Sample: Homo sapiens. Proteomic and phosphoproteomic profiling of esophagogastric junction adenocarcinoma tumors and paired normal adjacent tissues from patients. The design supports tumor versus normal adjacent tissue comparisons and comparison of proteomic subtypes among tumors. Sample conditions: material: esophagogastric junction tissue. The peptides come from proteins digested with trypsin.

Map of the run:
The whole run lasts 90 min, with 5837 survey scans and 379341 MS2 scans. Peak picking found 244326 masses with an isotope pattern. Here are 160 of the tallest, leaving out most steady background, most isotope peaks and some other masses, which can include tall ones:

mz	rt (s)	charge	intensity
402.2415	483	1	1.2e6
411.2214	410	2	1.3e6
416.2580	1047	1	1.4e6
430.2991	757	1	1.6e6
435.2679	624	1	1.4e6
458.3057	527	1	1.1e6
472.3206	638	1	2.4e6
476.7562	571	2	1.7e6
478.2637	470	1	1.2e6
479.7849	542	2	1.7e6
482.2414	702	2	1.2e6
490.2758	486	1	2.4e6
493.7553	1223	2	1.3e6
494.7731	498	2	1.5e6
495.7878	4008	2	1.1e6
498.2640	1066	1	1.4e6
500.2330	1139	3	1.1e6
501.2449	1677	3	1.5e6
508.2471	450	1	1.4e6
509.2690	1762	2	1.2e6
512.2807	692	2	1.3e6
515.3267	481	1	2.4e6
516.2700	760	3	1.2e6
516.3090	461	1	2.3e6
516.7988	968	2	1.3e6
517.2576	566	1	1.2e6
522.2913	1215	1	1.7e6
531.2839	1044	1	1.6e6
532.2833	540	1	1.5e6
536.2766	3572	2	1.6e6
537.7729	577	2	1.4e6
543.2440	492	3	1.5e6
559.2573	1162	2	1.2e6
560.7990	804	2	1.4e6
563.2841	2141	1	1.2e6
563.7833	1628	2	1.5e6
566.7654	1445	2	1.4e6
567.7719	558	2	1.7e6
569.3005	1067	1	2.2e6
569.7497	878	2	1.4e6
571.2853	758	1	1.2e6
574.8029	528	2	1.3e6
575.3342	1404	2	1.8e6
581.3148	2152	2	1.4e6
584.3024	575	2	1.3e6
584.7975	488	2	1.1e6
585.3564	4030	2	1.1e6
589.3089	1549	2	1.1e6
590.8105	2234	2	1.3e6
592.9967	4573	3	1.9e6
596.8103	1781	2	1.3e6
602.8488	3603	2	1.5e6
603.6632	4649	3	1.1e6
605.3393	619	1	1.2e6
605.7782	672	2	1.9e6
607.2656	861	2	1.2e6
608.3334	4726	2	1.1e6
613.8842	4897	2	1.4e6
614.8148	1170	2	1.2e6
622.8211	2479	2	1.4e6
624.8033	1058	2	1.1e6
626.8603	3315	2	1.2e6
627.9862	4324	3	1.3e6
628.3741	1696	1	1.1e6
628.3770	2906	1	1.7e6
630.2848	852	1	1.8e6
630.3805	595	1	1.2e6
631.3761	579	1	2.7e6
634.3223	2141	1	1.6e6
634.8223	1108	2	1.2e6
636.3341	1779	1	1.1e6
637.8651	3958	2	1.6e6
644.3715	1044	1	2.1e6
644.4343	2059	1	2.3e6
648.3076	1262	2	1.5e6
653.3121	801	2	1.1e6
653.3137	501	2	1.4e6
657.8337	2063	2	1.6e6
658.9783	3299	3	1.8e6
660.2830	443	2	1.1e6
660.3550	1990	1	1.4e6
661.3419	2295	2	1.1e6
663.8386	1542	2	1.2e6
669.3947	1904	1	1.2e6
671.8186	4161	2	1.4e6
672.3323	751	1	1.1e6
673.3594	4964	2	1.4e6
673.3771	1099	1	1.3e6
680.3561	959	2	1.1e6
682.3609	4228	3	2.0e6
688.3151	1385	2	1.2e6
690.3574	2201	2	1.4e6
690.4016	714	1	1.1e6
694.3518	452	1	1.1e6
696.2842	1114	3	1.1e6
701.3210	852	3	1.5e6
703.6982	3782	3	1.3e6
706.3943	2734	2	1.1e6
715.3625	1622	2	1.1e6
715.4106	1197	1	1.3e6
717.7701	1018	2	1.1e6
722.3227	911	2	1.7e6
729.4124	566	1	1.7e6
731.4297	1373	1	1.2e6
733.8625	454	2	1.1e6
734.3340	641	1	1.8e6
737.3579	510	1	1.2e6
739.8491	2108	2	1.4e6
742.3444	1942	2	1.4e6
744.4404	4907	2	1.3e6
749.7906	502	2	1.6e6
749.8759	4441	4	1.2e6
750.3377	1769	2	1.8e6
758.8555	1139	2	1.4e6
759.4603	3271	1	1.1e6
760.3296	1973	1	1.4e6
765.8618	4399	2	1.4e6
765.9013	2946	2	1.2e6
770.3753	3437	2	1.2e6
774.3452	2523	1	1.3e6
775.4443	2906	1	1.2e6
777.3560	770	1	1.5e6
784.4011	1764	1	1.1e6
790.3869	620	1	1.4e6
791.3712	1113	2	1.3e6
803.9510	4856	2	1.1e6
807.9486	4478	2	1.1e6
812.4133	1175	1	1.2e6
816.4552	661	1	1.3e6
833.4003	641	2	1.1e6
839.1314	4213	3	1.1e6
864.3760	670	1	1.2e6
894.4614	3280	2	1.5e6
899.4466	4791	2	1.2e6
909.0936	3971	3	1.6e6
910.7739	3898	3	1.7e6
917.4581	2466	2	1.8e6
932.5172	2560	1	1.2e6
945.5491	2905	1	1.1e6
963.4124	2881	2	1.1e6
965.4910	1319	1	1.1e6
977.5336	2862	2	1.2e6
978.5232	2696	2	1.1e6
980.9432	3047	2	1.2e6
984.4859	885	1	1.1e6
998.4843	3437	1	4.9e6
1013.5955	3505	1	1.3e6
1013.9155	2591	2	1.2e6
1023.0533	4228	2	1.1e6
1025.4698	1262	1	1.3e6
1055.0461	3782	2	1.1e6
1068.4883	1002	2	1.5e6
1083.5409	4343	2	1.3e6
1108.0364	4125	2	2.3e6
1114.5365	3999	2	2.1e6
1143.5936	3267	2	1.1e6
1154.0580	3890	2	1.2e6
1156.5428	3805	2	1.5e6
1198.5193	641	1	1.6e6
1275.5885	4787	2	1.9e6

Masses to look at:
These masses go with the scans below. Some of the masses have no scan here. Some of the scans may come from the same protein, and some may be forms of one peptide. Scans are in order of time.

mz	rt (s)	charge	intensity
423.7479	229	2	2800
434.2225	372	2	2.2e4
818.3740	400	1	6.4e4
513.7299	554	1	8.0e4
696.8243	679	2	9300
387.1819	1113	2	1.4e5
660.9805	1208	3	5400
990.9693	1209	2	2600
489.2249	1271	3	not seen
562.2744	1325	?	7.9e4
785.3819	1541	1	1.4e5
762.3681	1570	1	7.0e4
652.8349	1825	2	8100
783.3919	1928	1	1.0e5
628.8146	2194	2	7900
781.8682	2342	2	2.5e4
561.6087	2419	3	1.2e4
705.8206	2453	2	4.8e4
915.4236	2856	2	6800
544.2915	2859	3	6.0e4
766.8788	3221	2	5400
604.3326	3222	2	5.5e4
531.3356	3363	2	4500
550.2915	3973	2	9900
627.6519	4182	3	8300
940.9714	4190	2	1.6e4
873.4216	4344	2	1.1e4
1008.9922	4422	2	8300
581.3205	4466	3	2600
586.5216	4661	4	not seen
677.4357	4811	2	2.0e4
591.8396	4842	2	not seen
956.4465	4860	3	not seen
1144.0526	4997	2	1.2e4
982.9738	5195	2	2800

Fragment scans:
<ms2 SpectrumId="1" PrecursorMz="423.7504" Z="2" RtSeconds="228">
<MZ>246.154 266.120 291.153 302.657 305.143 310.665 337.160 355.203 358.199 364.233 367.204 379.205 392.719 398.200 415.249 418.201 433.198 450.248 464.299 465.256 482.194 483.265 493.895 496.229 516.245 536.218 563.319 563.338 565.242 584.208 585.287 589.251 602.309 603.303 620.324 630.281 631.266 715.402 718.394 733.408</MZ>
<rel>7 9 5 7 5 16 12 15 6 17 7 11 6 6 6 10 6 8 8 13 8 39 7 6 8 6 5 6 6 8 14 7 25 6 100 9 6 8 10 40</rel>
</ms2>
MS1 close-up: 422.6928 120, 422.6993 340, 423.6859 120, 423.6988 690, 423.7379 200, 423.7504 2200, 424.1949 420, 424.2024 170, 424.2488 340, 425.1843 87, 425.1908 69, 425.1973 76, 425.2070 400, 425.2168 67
Ions assigned: 620.32 y5 | 733.41 y6 | 483.27 y4 | 364.23 b3 | 310.67 y5(2+) | 355.20 y3 | 465.26 y4-H2O | 337.16 HQA internal | 379.21 IHQ internal | 367.20 y6(2+) | 603.30 y5-NH3
Interpretation: IIHQAHK [confident, 98%]

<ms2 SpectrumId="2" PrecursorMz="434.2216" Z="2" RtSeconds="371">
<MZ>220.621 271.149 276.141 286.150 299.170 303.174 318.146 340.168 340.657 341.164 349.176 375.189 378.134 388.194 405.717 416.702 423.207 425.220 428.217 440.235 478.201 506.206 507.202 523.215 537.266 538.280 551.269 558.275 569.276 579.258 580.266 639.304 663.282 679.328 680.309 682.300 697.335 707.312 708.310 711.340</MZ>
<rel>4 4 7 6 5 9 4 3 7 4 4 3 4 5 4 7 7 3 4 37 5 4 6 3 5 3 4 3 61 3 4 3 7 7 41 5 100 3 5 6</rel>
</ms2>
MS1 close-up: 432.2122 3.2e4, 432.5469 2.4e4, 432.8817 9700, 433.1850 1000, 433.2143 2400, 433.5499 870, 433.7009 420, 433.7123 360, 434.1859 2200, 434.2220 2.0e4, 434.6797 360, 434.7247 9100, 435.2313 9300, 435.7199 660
Ions assigned: 697.34 y5 | 569.28 y4 | 680.31 y5-NH3 | 440.24 y3 | 303.17 y2 | 340.66 y5-NH3(2+) | 679.33 y5-H2O | 276.14 y4-H2O(2+) | 423.21 y3-NH3 | 286.15 y2-NH3 | 299.17 b3 | 405.72 y6(2+) | 551.27 y4-H2O | 349.18 y5(2+) | 428.22 b4 | 425.22 prec-H2O(2+) | 340.17 y5-H2O(2+)
Interpretation: GLQEHQR [confident, 99%]

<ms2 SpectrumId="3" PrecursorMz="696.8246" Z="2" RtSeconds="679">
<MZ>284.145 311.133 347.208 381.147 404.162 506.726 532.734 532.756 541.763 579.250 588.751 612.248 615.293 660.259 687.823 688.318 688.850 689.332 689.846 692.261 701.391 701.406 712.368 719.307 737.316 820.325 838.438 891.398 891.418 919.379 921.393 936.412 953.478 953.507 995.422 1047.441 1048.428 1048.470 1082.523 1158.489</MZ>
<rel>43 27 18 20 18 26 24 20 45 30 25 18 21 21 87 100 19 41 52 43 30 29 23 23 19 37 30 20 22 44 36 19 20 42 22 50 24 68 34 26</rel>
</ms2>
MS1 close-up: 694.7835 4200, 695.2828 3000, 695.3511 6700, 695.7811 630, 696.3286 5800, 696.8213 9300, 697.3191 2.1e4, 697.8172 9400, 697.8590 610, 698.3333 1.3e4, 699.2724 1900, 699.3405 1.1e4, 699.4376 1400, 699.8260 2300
Ions assigned: 688.32 prec-NH3(2+) | 687.82 prec-H2O(2+) | 1047.44 b8 | 541.76 y9(2+) | 919.38 b7 | 692.26 b5 | 820.33 b6 | 1082.52 y9 | 838.44 y7 | 579.25 b9-H2O(2+) | 701.39 y6 | 311.13 b2 | 1158.49 b9-NH3 | 615.29 y10(2+) | 891.40 a7 | 532.76 y9-H2O(2+) | 381.15 DHQ internal | 953.48 y8
Interpretation: YFEDHQVQQAK [confident, 99%]

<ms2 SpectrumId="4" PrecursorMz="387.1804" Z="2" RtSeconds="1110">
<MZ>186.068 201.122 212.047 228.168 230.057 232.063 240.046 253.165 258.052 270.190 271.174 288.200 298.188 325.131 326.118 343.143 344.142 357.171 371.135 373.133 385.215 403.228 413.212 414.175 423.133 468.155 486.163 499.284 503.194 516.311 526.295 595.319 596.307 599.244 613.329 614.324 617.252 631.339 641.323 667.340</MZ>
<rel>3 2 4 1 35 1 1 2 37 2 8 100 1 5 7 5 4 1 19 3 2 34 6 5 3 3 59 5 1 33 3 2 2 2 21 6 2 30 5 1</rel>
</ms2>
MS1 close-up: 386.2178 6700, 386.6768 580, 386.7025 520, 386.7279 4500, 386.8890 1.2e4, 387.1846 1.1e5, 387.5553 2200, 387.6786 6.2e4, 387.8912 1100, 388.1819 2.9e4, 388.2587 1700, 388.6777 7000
Ions assigned: 288.20 y2 | 486.16 b5 | 403.23 y3 | 371.14 b4 | 271.17 y2-NH3 | 343.14 a4 | 468.16 b5-H2O | 599.24 b6 | 385.22 y3-H2O | 270.19 y2-H2O
Interpretation: D(-18.01)AMADIR [likely, 70%] / another sequence or form [unlikely, 30%]

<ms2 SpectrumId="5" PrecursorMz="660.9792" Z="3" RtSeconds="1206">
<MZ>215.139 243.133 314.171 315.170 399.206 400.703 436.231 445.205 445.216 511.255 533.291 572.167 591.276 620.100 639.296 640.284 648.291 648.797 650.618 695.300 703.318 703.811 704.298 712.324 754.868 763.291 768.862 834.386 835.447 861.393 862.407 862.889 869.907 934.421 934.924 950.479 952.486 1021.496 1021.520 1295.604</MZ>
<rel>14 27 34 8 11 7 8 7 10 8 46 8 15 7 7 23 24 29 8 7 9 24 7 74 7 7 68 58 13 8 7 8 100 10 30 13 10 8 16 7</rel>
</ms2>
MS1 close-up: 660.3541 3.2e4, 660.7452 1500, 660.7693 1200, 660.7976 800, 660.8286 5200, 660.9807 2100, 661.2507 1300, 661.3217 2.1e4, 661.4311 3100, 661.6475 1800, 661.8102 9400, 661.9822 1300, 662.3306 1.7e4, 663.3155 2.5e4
Ions assigned: 869.91 y16(2+) | 712.32 y13(2+) | 768.86 y14(2+) | 834.39 y15(2+) | 533.29 y5 | 314.17 b3 | 648.80 y12(2+)+i | 243.13 b2 | 703.81 y13-NH3(2+) | 648.29 y12(2+) | 1021.52 y10 | 591.28 y11(2+) | 215.14 a2 | 950.48 y9 | 835.45 y8 | 934.42 y17(2+) | 445.22 b4 | 703.32 y13-H2O(2+) | 511.26 y10(2+) | 861.39 y16-NH3(2+) | 639.30 y12-H2O(2+) | 1295.60 y12
Interpretation: LEAMIQNC(+57.02)ADSSKPTSTK [confident, 99%]

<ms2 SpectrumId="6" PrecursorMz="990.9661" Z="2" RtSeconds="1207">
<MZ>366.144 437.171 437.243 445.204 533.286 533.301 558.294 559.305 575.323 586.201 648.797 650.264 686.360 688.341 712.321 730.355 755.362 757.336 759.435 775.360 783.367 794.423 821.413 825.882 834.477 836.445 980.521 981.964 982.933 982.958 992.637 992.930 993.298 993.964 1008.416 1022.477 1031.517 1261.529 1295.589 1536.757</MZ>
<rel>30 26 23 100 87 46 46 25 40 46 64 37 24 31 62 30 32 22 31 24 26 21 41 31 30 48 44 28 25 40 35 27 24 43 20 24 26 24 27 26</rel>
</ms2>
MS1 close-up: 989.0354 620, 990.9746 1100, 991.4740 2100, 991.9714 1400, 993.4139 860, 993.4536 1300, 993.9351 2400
The same neutral mass as scan 5, in a different charge state and at about the same time. Shared peaks include that scan's y5, y12 and y13(2+).
Ions assigned: 445.20 b4 | 533.29 y5 | 712.32 y13(2+) | 558.29 b5 | 825.88 y15-NH3(2+) | 981.96 prec-H2O(2+) | 1295.59 y12 | 1536.76 y14 | 783.37 b7-NH3 | 686.36 b6
Interpretation: LEAMIQNC(+57.02)ADSSKPTSTK [possible, 60%] / another sequence or form [possible, 40%]

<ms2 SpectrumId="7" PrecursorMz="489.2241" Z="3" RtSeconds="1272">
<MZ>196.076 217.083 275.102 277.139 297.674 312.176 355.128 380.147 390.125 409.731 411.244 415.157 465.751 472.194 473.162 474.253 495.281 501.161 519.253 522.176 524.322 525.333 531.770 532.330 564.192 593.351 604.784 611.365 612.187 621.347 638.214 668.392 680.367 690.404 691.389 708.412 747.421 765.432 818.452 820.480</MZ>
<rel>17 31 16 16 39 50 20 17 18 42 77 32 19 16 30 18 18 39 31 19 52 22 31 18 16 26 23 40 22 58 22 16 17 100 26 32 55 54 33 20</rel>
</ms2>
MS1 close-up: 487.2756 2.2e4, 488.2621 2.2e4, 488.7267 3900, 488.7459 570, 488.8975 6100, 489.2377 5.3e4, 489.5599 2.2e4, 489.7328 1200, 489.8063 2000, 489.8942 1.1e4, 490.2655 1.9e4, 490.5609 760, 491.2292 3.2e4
Ions assigned: -
Interpretation: no confident match

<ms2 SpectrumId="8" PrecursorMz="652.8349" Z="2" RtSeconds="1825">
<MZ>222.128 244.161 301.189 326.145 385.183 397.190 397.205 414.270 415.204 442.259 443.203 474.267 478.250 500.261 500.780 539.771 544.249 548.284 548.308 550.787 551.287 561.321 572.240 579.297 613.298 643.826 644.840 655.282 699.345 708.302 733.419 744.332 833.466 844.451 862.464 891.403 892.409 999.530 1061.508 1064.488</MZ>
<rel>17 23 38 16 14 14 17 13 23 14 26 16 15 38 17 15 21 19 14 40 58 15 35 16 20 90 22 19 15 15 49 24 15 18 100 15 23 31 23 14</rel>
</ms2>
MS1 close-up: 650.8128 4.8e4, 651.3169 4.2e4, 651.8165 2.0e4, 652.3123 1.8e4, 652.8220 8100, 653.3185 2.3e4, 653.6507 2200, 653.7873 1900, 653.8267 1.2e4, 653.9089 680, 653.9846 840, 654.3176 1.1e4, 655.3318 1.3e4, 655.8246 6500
Ions assigned: 862.46 y8 | 643.83 prec-H2O(2+) | 733.42 y7 | 550.79 y10(2+) | 500.26 y9(2+) | 301.19 y3 | 572.24 b5 | 999.53 y9 | 443.20 b4 | 744.33 b7 | 415.20 a4 | 1061.51 b10 | 544.25 a5 | 655.28 b6-H2O | 844.45 y8-H2O | 579.30 y11(2+) | 891.40 b8 | 414.27 y4
Interpretation: FGTHETAFLGPK [confident, 99%]

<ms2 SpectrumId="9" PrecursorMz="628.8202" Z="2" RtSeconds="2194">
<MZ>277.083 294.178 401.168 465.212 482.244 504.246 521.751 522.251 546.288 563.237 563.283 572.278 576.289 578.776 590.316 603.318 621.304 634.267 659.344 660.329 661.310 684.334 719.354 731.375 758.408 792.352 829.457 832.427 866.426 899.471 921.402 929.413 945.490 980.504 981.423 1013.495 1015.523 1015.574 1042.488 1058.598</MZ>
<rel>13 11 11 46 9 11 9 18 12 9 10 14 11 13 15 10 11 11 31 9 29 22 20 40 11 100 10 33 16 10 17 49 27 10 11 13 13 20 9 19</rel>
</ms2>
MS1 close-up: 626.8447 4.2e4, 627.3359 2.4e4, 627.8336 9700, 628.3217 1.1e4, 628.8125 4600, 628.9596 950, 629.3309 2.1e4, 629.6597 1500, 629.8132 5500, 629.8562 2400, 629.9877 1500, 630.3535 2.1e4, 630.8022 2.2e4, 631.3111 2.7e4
Ions assigned: 792.35 y6 | 929.41 y7 | 465.21 y7(2+) | 661.31 y5 | 572.28 y9(2+) | 546.29 y4 | 1042.49 y8 | 521.75 y8(2+)
Interpretation: LTIHMDEELR [confident, 99%]

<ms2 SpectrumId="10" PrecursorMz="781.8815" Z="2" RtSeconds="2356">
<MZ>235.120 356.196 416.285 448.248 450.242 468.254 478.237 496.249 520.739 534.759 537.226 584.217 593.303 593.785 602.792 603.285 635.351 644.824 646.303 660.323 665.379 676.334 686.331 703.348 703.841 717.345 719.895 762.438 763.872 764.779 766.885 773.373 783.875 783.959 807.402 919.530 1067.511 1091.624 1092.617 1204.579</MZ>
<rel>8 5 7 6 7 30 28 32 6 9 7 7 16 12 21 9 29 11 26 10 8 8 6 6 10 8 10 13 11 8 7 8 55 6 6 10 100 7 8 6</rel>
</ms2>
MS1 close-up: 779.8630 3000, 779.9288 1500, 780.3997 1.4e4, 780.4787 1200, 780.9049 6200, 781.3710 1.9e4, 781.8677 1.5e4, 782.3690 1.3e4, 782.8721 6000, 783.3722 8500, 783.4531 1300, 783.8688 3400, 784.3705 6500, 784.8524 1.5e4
Ions assigned: 1067.51 y8 | 496.25 b5 | 468.25 a5 | 478.24 b5-H2O | 646.30 y10(2+) | 602.79 y9(2+) | 593.30 b6 | 593.79 y9-H2O(2+) | 660.32 y5 | 773.37 prec-NH3(2+) | 235.12 HP internal | 1204.58 y9 | 807.40 y6
Interpretation: SALSHPYFQDLER [confident, 99%]

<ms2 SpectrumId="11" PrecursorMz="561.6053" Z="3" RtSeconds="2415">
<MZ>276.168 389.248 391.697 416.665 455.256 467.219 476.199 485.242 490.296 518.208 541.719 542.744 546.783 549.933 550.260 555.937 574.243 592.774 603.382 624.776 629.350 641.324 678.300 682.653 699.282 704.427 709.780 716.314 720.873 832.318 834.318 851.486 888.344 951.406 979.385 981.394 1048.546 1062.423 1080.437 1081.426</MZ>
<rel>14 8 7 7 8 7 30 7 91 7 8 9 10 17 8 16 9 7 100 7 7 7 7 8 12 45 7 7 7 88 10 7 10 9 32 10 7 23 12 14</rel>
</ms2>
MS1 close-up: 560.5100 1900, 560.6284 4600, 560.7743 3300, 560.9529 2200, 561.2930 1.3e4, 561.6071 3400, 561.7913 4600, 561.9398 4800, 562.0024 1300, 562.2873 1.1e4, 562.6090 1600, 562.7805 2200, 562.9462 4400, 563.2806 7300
Ions assigned: -
Interpretation: unidentified

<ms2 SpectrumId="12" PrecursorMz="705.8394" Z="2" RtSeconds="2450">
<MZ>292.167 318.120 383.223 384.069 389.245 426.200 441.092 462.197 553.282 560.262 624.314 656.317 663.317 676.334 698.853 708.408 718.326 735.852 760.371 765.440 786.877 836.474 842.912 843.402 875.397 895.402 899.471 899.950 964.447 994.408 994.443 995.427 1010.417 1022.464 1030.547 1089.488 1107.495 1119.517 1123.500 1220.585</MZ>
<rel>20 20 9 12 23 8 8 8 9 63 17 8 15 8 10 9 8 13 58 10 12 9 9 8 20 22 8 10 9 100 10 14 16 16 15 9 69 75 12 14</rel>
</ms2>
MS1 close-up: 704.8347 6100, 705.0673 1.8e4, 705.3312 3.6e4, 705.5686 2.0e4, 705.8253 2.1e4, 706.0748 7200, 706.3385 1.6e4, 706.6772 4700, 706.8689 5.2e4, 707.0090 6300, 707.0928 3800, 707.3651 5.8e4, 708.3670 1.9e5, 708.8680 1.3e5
Ions assigned: 1119.52 y9 | 560.26 y9(2+) | 760.37 y6 | 875.40 y7 | 292.17 b2 | 624.31 y10(2+) | 1022.46 y8 | 663.32 y5
Interpretation: YKPFDPSSWQR [confident, 99%]

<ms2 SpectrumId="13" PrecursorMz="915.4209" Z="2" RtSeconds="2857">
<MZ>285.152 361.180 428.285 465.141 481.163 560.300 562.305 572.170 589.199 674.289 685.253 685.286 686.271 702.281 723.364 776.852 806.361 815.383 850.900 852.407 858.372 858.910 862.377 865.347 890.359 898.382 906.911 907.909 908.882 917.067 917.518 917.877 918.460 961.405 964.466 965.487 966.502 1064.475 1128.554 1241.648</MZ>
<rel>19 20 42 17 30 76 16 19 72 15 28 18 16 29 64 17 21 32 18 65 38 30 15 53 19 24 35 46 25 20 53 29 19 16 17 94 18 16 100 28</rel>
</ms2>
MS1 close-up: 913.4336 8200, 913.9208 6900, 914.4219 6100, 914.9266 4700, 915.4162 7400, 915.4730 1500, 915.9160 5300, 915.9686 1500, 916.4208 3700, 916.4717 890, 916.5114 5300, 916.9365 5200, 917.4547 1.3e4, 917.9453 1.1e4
Ions assigned: 1128.55 y9 | 965.49 y8 | 560.30 y5 | 589.20 b5 | 852.41 y7 | 723.36 y6 | 865.35 b7 | 906.91 prec-NH3(2+) | 815.38 y13(2+) | 702.28 b6 | 1241.65 y10 | 685.25 b6-NH3 | 572.17 b5-NH3 | 285.15 GIN internal | 961.41 b8-NH3 | 674.29 a6
Interpretation: AENNC(+57.02)LYIEYGINEK [confident, 99%]

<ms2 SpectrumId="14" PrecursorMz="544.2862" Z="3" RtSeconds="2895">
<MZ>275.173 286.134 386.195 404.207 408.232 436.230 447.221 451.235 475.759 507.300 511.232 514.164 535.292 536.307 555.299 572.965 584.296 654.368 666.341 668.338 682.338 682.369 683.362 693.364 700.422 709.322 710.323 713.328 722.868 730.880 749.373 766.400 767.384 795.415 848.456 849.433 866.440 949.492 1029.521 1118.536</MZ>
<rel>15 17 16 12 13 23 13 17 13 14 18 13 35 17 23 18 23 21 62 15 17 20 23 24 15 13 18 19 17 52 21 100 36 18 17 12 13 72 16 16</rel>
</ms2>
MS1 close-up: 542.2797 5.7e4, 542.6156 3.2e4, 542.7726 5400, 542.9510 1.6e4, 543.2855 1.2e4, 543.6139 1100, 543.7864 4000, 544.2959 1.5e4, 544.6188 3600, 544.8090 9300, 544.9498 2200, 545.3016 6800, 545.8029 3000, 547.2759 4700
Ions assigned: 766.40 y13(2+) | 949.49 y8 | 666.34 y5 | 730.88 y12(2+) | 535.29 b5 | 436.23 ANLH internal | 654.37 a6 | 682.37 b6 | 848.46 b8-H2O | 386.20 y3-H2O | 275.17 y2 | 507.30 a5 | 447.22 PSVY internal | 866.44 b8 | 849.43 b8-NH3 | 404.21 y3
Interpretation: VANLHFPSVYVEQK [confident, 99%]

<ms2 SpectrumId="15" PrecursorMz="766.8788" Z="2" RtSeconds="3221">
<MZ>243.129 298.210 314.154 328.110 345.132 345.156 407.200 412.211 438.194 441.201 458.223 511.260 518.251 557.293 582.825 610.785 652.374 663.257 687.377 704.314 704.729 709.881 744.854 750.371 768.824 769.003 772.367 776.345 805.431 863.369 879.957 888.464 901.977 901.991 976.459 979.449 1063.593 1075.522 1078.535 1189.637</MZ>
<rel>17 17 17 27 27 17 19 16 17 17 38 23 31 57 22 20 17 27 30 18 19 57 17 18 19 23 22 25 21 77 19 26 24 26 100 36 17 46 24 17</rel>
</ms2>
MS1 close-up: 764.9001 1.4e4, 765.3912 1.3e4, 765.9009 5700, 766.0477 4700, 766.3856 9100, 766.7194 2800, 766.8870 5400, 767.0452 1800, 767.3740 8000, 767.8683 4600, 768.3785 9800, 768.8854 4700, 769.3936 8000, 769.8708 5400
Ions assigned: 976.46 y8 | 863.37 y7 | 557.29 b5 | 1075.52 y9 | 458.22 b4 | 328.11 b3-NH3 | 663.26 y5 | 776.35 y6 | 652.37 b6-H2O | 441.20 b4-NH3
Interpretation: TNELVLSLEDDER [probable, 90%]

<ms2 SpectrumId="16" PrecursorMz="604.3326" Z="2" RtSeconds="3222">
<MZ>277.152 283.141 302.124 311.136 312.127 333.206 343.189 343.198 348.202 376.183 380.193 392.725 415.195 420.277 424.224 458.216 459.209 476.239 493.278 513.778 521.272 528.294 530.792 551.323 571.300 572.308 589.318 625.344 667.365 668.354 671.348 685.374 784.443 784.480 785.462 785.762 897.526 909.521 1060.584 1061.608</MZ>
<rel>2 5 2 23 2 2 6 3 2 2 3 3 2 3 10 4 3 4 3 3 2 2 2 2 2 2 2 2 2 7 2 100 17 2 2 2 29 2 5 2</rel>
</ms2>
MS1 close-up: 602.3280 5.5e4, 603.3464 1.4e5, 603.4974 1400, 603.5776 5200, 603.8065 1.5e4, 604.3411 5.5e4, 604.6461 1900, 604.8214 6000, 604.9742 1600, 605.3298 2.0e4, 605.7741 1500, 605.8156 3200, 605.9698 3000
Ions assigned: 685.37 y5 | 897.53 y7 | 311.14 b2 | 784.44 y6 | 424.22 b3 | 668.35 y5-NH3 | 343.19 y5(2+) | 1060.58 y8 | 283.14 a2 | 458.22 y3-NH3 | 392.73 y6(2+) | 348.20 PLH internal | 277.15 YL internal | 530.79 y8(2+) | 571.30 y4-NH3
Interpretation: FYLVPLHYR [confident, 99%]

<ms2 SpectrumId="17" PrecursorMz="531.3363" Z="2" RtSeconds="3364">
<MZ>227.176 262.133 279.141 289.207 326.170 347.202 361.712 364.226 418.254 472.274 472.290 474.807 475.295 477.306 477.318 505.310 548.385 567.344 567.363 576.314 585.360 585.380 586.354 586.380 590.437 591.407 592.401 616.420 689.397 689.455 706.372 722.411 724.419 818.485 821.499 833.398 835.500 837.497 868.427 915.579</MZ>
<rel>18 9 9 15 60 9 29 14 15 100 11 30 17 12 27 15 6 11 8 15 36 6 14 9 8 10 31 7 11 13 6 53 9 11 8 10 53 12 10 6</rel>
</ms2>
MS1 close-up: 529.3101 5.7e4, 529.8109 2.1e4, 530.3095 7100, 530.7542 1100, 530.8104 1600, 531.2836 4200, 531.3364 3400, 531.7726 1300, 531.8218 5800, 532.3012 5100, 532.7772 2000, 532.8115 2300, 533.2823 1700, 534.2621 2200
Ions assigned: 472.27 y4 | 326.17 PLD internal | 722.41 y6 | 835.50 y7 | 585.36 y5 | 474.81 y8(2+) | 361.71 y6(2+) | 477.32 b4 | 227.18 b2 | 418.25 y7(2+) | 567.34 y5-H2O | 818.49 y7-NH3 | 915.58 b8
Interpretation: LLIHLPLDK [confident, 99%]

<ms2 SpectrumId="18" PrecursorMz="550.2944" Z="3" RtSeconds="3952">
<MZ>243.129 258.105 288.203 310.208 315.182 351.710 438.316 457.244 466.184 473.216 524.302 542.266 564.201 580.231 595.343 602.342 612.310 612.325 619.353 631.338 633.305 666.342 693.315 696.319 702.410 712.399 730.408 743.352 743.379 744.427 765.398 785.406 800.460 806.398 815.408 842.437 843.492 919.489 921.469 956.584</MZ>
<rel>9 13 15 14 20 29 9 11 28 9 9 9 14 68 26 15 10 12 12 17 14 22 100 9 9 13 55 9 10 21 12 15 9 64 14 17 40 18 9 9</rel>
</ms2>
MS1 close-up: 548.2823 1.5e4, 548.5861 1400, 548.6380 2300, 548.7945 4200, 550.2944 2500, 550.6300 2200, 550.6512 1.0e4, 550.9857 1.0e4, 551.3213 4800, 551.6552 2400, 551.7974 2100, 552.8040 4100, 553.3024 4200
Ions assigned: 693.32 y5 | 580.23 y4 | 806.40 y6 | 730.41 b6 | 843.49 b7 | 466.18 y3 | 919.49 y7 | 631.34 b5 | 712.40 b6-H2O | 956.58 b8
Interpretation: YEKPLVIILNC(+57.02)MR [confident, 99%]

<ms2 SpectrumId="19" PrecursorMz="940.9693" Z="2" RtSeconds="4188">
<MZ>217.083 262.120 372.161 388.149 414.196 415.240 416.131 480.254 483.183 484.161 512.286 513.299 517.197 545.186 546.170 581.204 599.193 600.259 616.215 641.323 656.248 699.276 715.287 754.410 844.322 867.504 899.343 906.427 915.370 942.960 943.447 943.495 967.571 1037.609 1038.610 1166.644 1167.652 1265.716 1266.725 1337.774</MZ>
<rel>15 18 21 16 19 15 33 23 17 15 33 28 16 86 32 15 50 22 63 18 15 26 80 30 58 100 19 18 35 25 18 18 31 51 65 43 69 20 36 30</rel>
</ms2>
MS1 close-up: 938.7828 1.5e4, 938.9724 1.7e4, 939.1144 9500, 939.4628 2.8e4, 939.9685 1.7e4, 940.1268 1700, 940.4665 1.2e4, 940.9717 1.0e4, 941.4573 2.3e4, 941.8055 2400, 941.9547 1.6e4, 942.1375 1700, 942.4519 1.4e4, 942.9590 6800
Ions assigned: 867.50 y7 | 545.19 b5 | 715.29 b7 | 1038.61 y9+i | 616.22 b6 | 844.32 b8 | 1037.61 y9 | 599.19 b6-NH3 | 1166.64 y10 | 915.37 b9 | 512.29 y4 | 754.41 y6 | 1265.72 y11 | 414.20 NEAV internal | 217.08 a2
Interpretation: DEGNEAVEAVLLESIHR [confident, 99%]

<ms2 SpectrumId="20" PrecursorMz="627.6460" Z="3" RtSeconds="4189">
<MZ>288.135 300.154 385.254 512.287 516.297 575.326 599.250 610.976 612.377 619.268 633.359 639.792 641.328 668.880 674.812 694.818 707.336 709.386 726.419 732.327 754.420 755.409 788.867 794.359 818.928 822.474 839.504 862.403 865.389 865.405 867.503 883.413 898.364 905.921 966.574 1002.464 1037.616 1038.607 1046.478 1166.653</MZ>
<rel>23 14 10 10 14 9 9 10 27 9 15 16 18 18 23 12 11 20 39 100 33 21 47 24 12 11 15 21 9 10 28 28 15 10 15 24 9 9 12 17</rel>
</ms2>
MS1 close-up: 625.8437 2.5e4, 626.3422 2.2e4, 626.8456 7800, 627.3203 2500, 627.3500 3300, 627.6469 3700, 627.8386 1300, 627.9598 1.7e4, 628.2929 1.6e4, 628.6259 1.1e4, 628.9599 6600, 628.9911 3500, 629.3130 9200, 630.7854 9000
The same neutral mass as scan 19, at another charge and at about the same time. Recurring here: that scan's y4, y6, y7, y9 and y10.
Ions assigned: 754.42 y6 | 867.50 y7 | 668.88 y12(2+) | 641.33 y5 | 1166.65 y10 | 966.57 y8 | 633.36 y11(2+) | 300.15 EAV internal | 818.93 y15(2+) | 512.29 y4 | 575.33 y10-NH3(2+) | 1037.62 y9
Interpretation: DEGNEAVEAVLLESIHR [confident, 99%]

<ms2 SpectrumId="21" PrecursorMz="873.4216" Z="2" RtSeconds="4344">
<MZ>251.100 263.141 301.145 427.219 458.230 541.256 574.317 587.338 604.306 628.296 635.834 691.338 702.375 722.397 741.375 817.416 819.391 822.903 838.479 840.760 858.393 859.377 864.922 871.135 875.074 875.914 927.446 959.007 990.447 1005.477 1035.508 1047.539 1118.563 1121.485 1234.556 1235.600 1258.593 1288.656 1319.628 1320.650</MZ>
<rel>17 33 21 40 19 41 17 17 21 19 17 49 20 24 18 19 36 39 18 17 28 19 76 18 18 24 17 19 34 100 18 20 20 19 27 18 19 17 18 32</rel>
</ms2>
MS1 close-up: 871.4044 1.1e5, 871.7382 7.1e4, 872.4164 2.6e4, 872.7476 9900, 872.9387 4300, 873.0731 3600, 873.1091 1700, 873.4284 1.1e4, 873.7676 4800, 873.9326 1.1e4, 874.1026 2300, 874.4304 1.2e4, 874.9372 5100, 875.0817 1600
Ions assigned: 1005.48 y8 | 864.92 prec-NH3(2+) | 691.34 y6 | 541.26 b5 | 427.22 b4 | 822.90 y14(2+) | 819.39 y7 | 604.31 y5 | 1118.56 y9 | 628.30 b6 | 741.38 b7 | 1319.63 y11 | 927.45 b8
Interpretation: TPDINSLWQSGDVWK [confident, 99%]

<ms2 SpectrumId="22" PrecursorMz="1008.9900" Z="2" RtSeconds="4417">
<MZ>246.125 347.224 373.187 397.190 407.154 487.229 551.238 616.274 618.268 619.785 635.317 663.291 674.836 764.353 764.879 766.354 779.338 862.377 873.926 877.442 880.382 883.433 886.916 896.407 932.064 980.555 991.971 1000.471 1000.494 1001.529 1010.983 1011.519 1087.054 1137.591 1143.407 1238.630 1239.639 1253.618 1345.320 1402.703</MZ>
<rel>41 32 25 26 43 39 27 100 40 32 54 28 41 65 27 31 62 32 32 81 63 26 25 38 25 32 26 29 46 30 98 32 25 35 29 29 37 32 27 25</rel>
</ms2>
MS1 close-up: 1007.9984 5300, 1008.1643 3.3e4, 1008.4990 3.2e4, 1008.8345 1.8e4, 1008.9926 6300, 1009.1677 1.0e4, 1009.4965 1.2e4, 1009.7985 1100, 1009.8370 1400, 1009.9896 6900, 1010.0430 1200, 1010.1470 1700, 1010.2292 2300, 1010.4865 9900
Ions assigned: 616.27 b5 | 877.44 y7 | 764.35 y6 | 880.38 b7 | 779.34 b6 | 635.32 y5 | 407.15 NEY internal | 246.13 a2 | 487.23 b4 | 1239.64 y10+i | 1137.59 y9 | 347.22 y3 | 1253.62 b10 | 862.38 b7-H2O | 1000.47 prec-NH3(2+) | 1238.63 y10 | 373.19 b3
Interpretation: C(+57.02)IVNEYTFLLEQC(+57.02)TVK [confident, 99%]

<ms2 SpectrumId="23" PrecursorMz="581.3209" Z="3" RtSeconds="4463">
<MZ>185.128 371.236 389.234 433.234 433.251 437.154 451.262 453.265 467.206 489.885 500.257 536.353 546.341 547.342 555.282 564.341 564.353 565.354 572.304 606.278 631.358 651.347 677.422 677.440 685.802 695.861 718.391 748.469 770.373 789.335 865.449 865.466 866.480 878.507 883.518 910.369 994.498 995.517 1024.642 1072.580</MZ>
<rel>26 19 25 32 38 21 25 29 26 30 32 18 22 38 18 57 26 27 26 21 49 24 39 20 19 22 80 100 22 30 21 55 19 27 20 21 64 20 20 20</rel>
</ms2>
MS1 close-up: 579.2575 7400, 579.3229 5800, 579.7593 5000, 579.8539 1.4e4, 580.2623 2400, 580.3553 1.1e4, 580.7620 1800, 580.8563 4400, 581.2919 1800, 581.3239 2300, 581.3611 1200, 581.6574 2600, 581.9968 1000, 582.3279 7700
Ions assigned: 748.47 b7 | 718.39 y6 | 994.50 y8 | 865.47 y7 | 631.36 y5 | 433.25 b4-H2O | 433.23 y7(2+) | 185.13 IA internal | 564.35 b5 | 389.23 y3 | 451.26 b4 | 546.34 b5-H2O | 677.44 b6 | 371.24 y3-H2O | 536.35 a5
Interpretation: IIHSLIAEFSLEELK [confident, 99%]

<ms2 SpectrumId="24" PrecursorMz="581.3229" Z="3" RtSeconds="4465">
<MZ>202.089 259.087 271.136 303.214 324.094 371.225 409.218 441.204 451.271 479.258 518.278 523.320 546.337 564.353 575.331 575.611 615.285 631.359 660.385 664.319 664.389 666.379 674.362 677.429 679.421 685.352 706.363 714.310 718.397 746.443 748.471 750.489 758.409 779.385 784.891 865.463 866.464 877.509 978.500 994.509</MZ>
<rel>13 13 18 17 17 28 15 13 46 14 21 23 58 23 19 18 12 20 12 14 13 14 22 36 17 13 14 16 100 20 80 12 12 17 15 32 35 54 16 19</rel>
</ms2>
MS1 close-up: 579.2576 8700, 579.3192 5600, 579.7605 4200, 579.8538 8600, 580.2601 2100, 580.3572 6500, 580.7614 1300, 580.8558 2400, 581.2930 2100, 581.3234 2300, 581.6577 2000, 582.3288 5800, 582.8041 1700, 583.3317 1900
Same precursor as scan 23 and at about the same time. The peaks in common include scan 23's b4, b5, b6, b7, y5, y6, y7 and y8.
Ions assigned: 718.40 y6 | 748.47 b7 | 546.34 b5-H2O | 877.51 b8 | 451.27 b4 | 677.43 b6 | 866.46 y7+i | 865.46 y7 | 371.23 y3-H2O | 564.35 b5 | 518.28 y4 | 631.36 y5 | 575.33 prec-H2O(3+) | 994.51 y8 | 758.41 y13(2+)
Interpretation: IIHSLIAEFSLEELK [confident, 99%]

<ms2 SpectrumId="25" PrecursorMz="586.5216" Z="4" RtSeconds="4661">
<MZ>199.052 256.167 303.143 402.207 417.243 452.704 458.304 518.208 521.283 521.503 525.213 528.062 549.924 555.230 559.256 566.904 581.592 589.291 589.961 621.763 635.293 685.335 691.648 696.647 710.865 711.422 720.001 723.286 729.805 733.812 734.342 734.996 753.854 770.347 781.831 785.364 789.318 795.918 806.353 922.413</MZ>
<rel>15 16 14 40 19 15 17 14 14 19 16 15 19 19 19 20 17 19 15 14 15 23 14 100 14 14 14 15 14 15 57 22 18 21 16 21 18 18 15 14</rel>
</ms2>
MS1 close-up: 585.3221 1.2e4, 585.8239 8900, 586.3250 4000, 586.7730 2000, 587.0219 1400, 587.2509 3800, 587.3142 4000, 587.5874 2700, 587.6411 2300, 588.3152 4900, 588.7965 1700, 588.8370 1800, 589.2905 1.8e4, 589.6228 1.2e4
Ions assigned: 521.28 y9(2+)
Interpretation: DEHEGETGNWFSPFIEALHK [possible, 60%] / another sequence or form [possible, 40%]

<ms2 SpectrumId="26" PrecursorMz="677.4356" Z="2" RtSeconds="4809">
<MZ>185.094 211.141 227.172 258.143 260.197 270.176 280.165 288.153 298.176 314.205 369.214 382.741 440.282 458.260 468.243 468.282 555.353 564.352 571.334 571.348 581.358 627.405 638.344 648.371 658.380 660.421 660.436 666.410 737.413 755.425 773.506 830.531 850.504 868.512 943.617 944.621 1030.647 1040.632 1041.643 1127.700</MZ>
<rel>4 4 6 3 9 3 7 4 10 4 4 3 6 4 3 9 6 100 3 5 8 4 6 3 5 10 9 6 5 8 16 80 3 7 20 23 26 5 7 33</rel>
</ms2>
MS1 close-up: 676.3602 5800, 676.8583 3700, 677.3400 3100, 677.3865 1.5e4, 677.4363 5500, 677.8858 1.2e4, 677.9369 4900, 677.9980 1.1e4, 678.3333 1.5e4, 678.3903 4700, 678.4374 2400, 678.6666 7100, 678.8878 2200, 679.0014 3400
Ions assigned: 564.35 y11(2+) | 830.53 y8 | 1127.70 y11 | 1030.65 y10 | 944.62 y9+i | 943.62 y9 | 773.51 y7 | 298.18 LPS internal | 468.28 PSIGL internal | 660.44 y6 | 260.20 y2 | 581.36 b6 | 280.17 LPS-H2O internal | 227.17 b2 | 555.35 y11-H2O(2+) | 288.15 STV internal | 314.21 TVL internal | 258.14 SIG internal
Interpretation: LLPSIGLSTVLLK [confident, 99%]

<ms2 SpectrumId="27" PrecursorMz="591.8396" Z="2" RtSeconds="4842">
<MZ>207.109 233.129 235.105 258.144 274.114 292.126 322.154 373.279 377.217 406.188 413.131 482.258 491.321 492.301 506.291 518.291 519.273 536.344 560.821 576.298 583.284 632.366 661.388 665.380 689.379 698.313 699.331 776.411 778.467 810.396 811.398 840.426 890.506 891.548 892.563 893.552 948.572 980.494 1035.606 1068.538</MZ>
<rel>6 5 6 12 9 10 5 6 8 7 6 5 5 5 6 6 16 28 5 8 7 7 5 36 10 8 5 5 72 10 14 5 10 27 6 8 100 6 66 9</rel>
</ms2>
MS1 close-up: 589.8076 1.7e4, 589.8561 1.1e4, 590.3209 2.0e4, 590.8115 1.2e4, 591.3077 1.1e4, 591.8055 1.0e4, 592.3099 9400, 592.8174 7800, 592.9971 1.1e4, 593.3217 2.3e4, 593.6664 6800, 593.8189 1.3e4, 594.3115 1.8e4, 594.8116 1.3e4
Ions assigned: 948.57 y8 | 778.47 y6 | 1035.61 y9 | 665.38 y5 | 536.34 y4 | 891.55 y7 | 519.27 LLEY internal | 258.14 SGL internal | 292.13 b3 | 810.40 b7 | 274.11 b3-H2O | 235.11 b2 | 207.11 a2 | 518.29 b5 | 373.28 y3
Interpretation: FSGLLEYLIK [confident, 99%]

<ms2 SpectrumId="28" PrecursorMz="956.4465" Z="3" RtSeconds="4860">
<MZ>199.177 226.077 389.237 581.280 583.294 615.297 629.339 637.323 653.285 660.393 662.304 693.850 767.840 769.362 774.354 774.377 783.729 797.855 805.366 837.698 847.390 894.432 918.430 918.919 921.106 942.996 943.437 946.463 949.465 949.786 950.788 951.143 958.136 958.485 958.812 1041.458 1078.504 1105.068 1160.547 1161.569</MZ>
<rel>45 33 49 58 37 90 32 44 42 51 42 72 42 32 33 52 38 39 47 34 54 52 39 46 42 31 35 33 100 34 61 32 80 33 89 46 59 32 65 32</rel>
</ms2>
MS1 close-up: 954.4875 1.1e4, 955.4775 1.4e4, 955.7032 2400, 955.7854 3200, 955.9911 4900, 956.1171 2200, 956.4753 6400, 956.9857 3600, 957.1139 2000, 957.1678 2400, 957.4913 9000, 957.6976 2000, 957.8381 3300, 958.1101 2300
Ions assigned: 949.47 y8 | 615.30 b5 | 1160.55 b10 | 1078.50 y9 | 847.39 b7 | 660.39 y6 | 389.24 y3 | 918.92 y15(2+) | 637.32 b11(2+) | 797.86 y13(2+) | 918.43 b8
Interpretation: KEEDIMTALEIIC(+57.02)ENEC(+57.02)EGTLLEK [probable, 90%]

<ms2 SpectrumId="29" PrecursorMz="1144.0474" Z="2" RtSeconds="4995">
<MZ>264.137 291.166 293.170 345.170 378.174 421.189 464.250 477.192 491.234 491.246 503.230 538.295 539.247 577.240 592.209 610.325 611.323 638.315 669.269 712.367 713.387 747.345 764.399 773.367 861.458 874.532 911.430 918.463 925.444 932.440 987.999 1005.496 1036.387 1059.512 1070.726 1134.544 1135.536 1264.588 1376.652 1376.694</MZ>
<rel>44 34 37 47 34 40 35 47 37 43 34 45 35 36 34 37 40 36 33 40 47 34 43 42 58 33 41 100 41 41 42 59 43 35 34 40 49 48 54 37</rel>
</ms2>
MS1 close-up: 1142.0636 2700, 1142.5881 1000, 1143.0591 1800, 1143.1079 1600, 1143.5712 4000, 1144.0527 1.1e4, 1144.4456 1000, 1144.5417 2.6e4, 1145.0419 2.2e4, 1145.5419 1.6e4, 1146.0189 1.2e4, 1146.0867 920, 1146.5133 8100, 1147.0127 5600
Ions assigned: 918.46 y9 | 1005.50 y10 | 1376.65 y13 | 1135.54 prec-NH3(2+) | 1264.59 b10-H2O | 491.25 b4 | 773.37 y8-NH3 | 911.43 b7 | 421.19 IFC(+57.02) internal | 1134.54 y11 | 610.33 a5 | 638.32 b5 | 291.17 y3
Interpretation: YVDIFC(+57.02)LLEESQNNTGLGSK [probable, 90%]

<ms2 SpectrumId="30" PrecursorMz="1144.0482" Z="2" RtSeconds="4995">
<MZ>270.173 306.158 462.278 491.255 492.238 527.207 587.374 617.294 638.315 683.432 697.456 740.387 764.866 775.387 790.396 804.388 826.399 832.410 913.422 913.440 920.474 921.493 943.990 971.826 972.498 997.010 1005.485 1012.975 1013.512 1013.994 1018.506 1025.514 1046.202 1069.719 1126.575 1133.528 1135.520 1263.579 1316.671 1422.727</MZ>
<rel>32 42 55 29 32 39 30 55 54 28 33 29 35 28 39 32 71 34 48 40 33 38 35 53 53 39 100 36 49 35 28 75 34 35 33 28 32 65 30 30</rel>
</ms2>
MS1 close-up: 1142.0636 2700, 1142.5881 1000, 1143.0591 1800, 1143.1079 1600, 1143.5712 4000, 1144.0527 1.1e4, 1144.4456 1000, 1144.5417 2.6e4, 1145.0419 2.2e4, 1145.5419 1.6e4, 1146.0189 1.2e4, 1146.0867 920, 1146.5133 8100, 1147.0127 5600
Same precursor as scan 29 and at about the same time. Recurring here: that scan's b4, b5 and y10.
Ions assigned: 1005.49 y10 | 1263.58 y12 | 638.32 b5 | 790.40 y8 | 1012.98 y18(2+) | 1135.52 prec-NH3(2+) | 491.26 b4
Interpretation: YVDIFC(+57.02)LLEESQNNTGLGSK [probable, 90%]

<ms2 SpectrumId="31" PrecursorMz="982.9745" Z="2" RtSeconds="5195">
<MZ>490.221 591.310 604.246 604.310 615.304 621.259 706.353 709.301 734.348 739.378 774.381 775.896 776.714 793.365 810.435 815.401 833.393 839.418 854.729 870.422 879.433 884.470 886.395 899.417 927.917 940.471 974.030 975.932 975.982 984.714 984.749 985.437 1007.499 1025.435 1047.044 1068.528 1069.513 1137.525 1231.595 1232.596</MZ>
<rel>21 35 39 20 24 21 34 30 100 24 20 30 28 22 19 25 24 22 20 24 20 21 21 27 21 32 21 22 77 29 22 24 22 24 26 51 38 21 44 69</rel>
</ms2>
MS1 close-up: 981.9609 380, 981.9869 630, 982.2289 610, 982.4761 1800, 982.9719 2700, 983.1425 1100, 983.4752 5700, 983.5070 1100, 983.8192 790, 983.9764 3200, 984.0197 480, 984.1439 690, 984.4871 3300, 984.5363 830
Ions assigned: 734.35 b6 | 1068.53 y9 | 1231.60 y10 | 604.25 b5-NH3 | 591.31 y5 | 706.35 a6 | 940.47 y8 | 839.42 y7 | 490.22 b4 | 621.26 b5
Interpretation: NFVEMLYQTTFELSSR [probable, 90%]

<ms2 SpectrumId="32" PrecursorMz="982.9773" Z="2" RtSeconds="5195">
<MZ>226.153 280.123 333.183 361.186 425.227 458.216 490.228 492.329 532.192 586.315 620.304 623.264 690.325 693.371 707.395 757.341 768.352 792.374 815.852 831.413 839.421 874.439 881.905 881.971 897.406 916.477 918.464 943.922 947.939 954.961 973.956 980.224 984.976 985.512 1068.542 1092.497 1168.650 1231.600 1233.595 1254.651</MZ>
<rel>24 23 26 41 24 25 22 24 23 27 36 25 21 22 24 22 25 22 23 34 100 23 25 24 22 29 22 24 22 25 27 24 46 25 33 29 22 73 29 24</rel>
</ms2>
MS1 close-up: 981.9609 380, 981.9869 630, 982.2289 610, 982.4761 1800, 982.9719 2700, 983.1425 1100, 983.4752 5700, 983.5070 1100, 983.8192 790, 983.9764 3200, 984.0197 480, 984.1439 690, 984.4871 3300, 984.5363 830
The same precursor as scan 31 and at about the same time. Recurring here: that scan's b4, y7, y9 and y10.
Ions assigned: 839.42 y7 | 1231.60 y10 | 361.19 b3 | 1068.54 y9 | 973.96 prec-H2O(2+) | 897.41 b7 | 490.23 b4
Interpretation: NFVEMLYQTTFELSSR [probable, 90%]

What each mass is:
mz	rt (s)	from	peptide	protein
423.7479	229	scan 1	IIHQAHK	C2orf76
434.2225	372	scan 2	GLQEHQR	MPV17
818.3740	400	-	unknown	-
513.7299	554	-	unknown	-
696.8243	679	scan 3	YFEDHQVQQAK	SAMD9
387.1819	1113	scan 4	D(-18.01)AMADIR (uncertain)	CCDC158, if the peptide is right
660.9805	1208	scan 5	LEAMIQNC(+57.02)ADSSKPTSTK	SAMD9
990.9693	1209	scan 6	LEAMIQNC(+57.02)ADSSKPTSTK (uncertain)	SAMD9, if the peptide is right
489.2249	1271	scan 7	unknown	-
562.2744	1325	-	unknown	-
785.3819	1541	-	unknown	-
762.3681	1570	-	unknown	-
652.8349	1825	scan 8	FGTHETAFLGPK	HDGF (or a close relative)
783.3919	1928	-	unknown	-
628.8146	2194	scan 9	LTIHMDEELR	FRYL
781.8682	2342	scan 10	SALSHPYFQDLER	CDK6
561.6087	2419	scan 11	unknown	-
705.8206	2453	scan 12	YKPFDPSSWQR	SAMD9
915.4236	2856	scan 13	AENNC(+57.02)LYIEYGINEK	SAMD9
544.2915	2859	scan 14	VANLHFPSVYVEQK	SAMD9
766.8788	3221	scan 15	TNELVLSLEDDER	C2orf76
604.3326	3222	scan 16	FYLVPLHYR	MPV17
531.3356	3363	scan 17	LLIHLPLDK	FRYL
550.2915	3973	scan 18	YEKPLVIILNC(+57.02)MR	SAMD9
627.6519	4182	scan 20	DEGNEAVEAVLLESIHR	SAMD9
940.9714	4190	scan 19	DEGNEAVEAVLLESIHR	SAMD9
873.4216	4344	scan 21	TPDINSLWQSGDVWK	SAMD9
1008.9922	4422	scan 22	C(+57.02)IVNEYTFLLEQC(+57.02)TVK	SAMD9
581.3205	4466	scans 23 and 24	IIHSLIAEFSLEELK	SAMD9
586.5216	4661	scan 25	DEHEGETGNWFSPFIEALHK (uncertain)	SAMD9, if the peptide is right
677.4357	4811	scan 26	LLPSIGLSTVLLK	SAMD9
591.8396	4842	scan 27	FSGLLEYLIK	SAMD9
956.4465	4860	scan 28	KEEDIMTALEIIC(+57.02)ENEC(+57.02)EGTLLEK	SAMD9
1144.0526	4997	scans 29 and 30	YVDIFC(+57.02)LLEESQNNTGLGSK	SAMD9
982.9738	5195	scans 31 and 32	NFVEMLYQTTFELSSR	FRYL

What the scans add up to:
- Scans 1 and 15: 2 peptides of UPF0538 protein C2orf76 (C2orf76, Q3KRA6). These scans cover residues 66-72 and 75-87 of its 126 residues.
- Scans 2 and 16: 2 peptides of Mitochondrial inner membrane protein Mpv17 (MPV17, P39210). These scans cover residues 42-48 and 146-154 of its 176 residues.
- Scans 3, 5, 12, 13, 14, 18, 19, 20, 21, 22, 23, 24, 26, 27, 28, 29 and 30: 14 peptides of Sterile alpha motif domain-containing protein 9 (SAMD9, Q5K651). These scans cover residues 271-281, 460-473, 505-515, 631-667, 714-731, 825-837, 983-997, 1061-1077, 1303-1322, 1344-1353, 1364-1379, 1505-1519 and 1534-1548 of its 1589 residues. Scans 6 and 25 may belong here too.
- Scans 9, 17, 31 and 32: 3 peptides of Protein furry homolog-like (FRYL, O94915). These scans cover residues 291-306, 584-593 and 2029-2037 of its 3013 residues.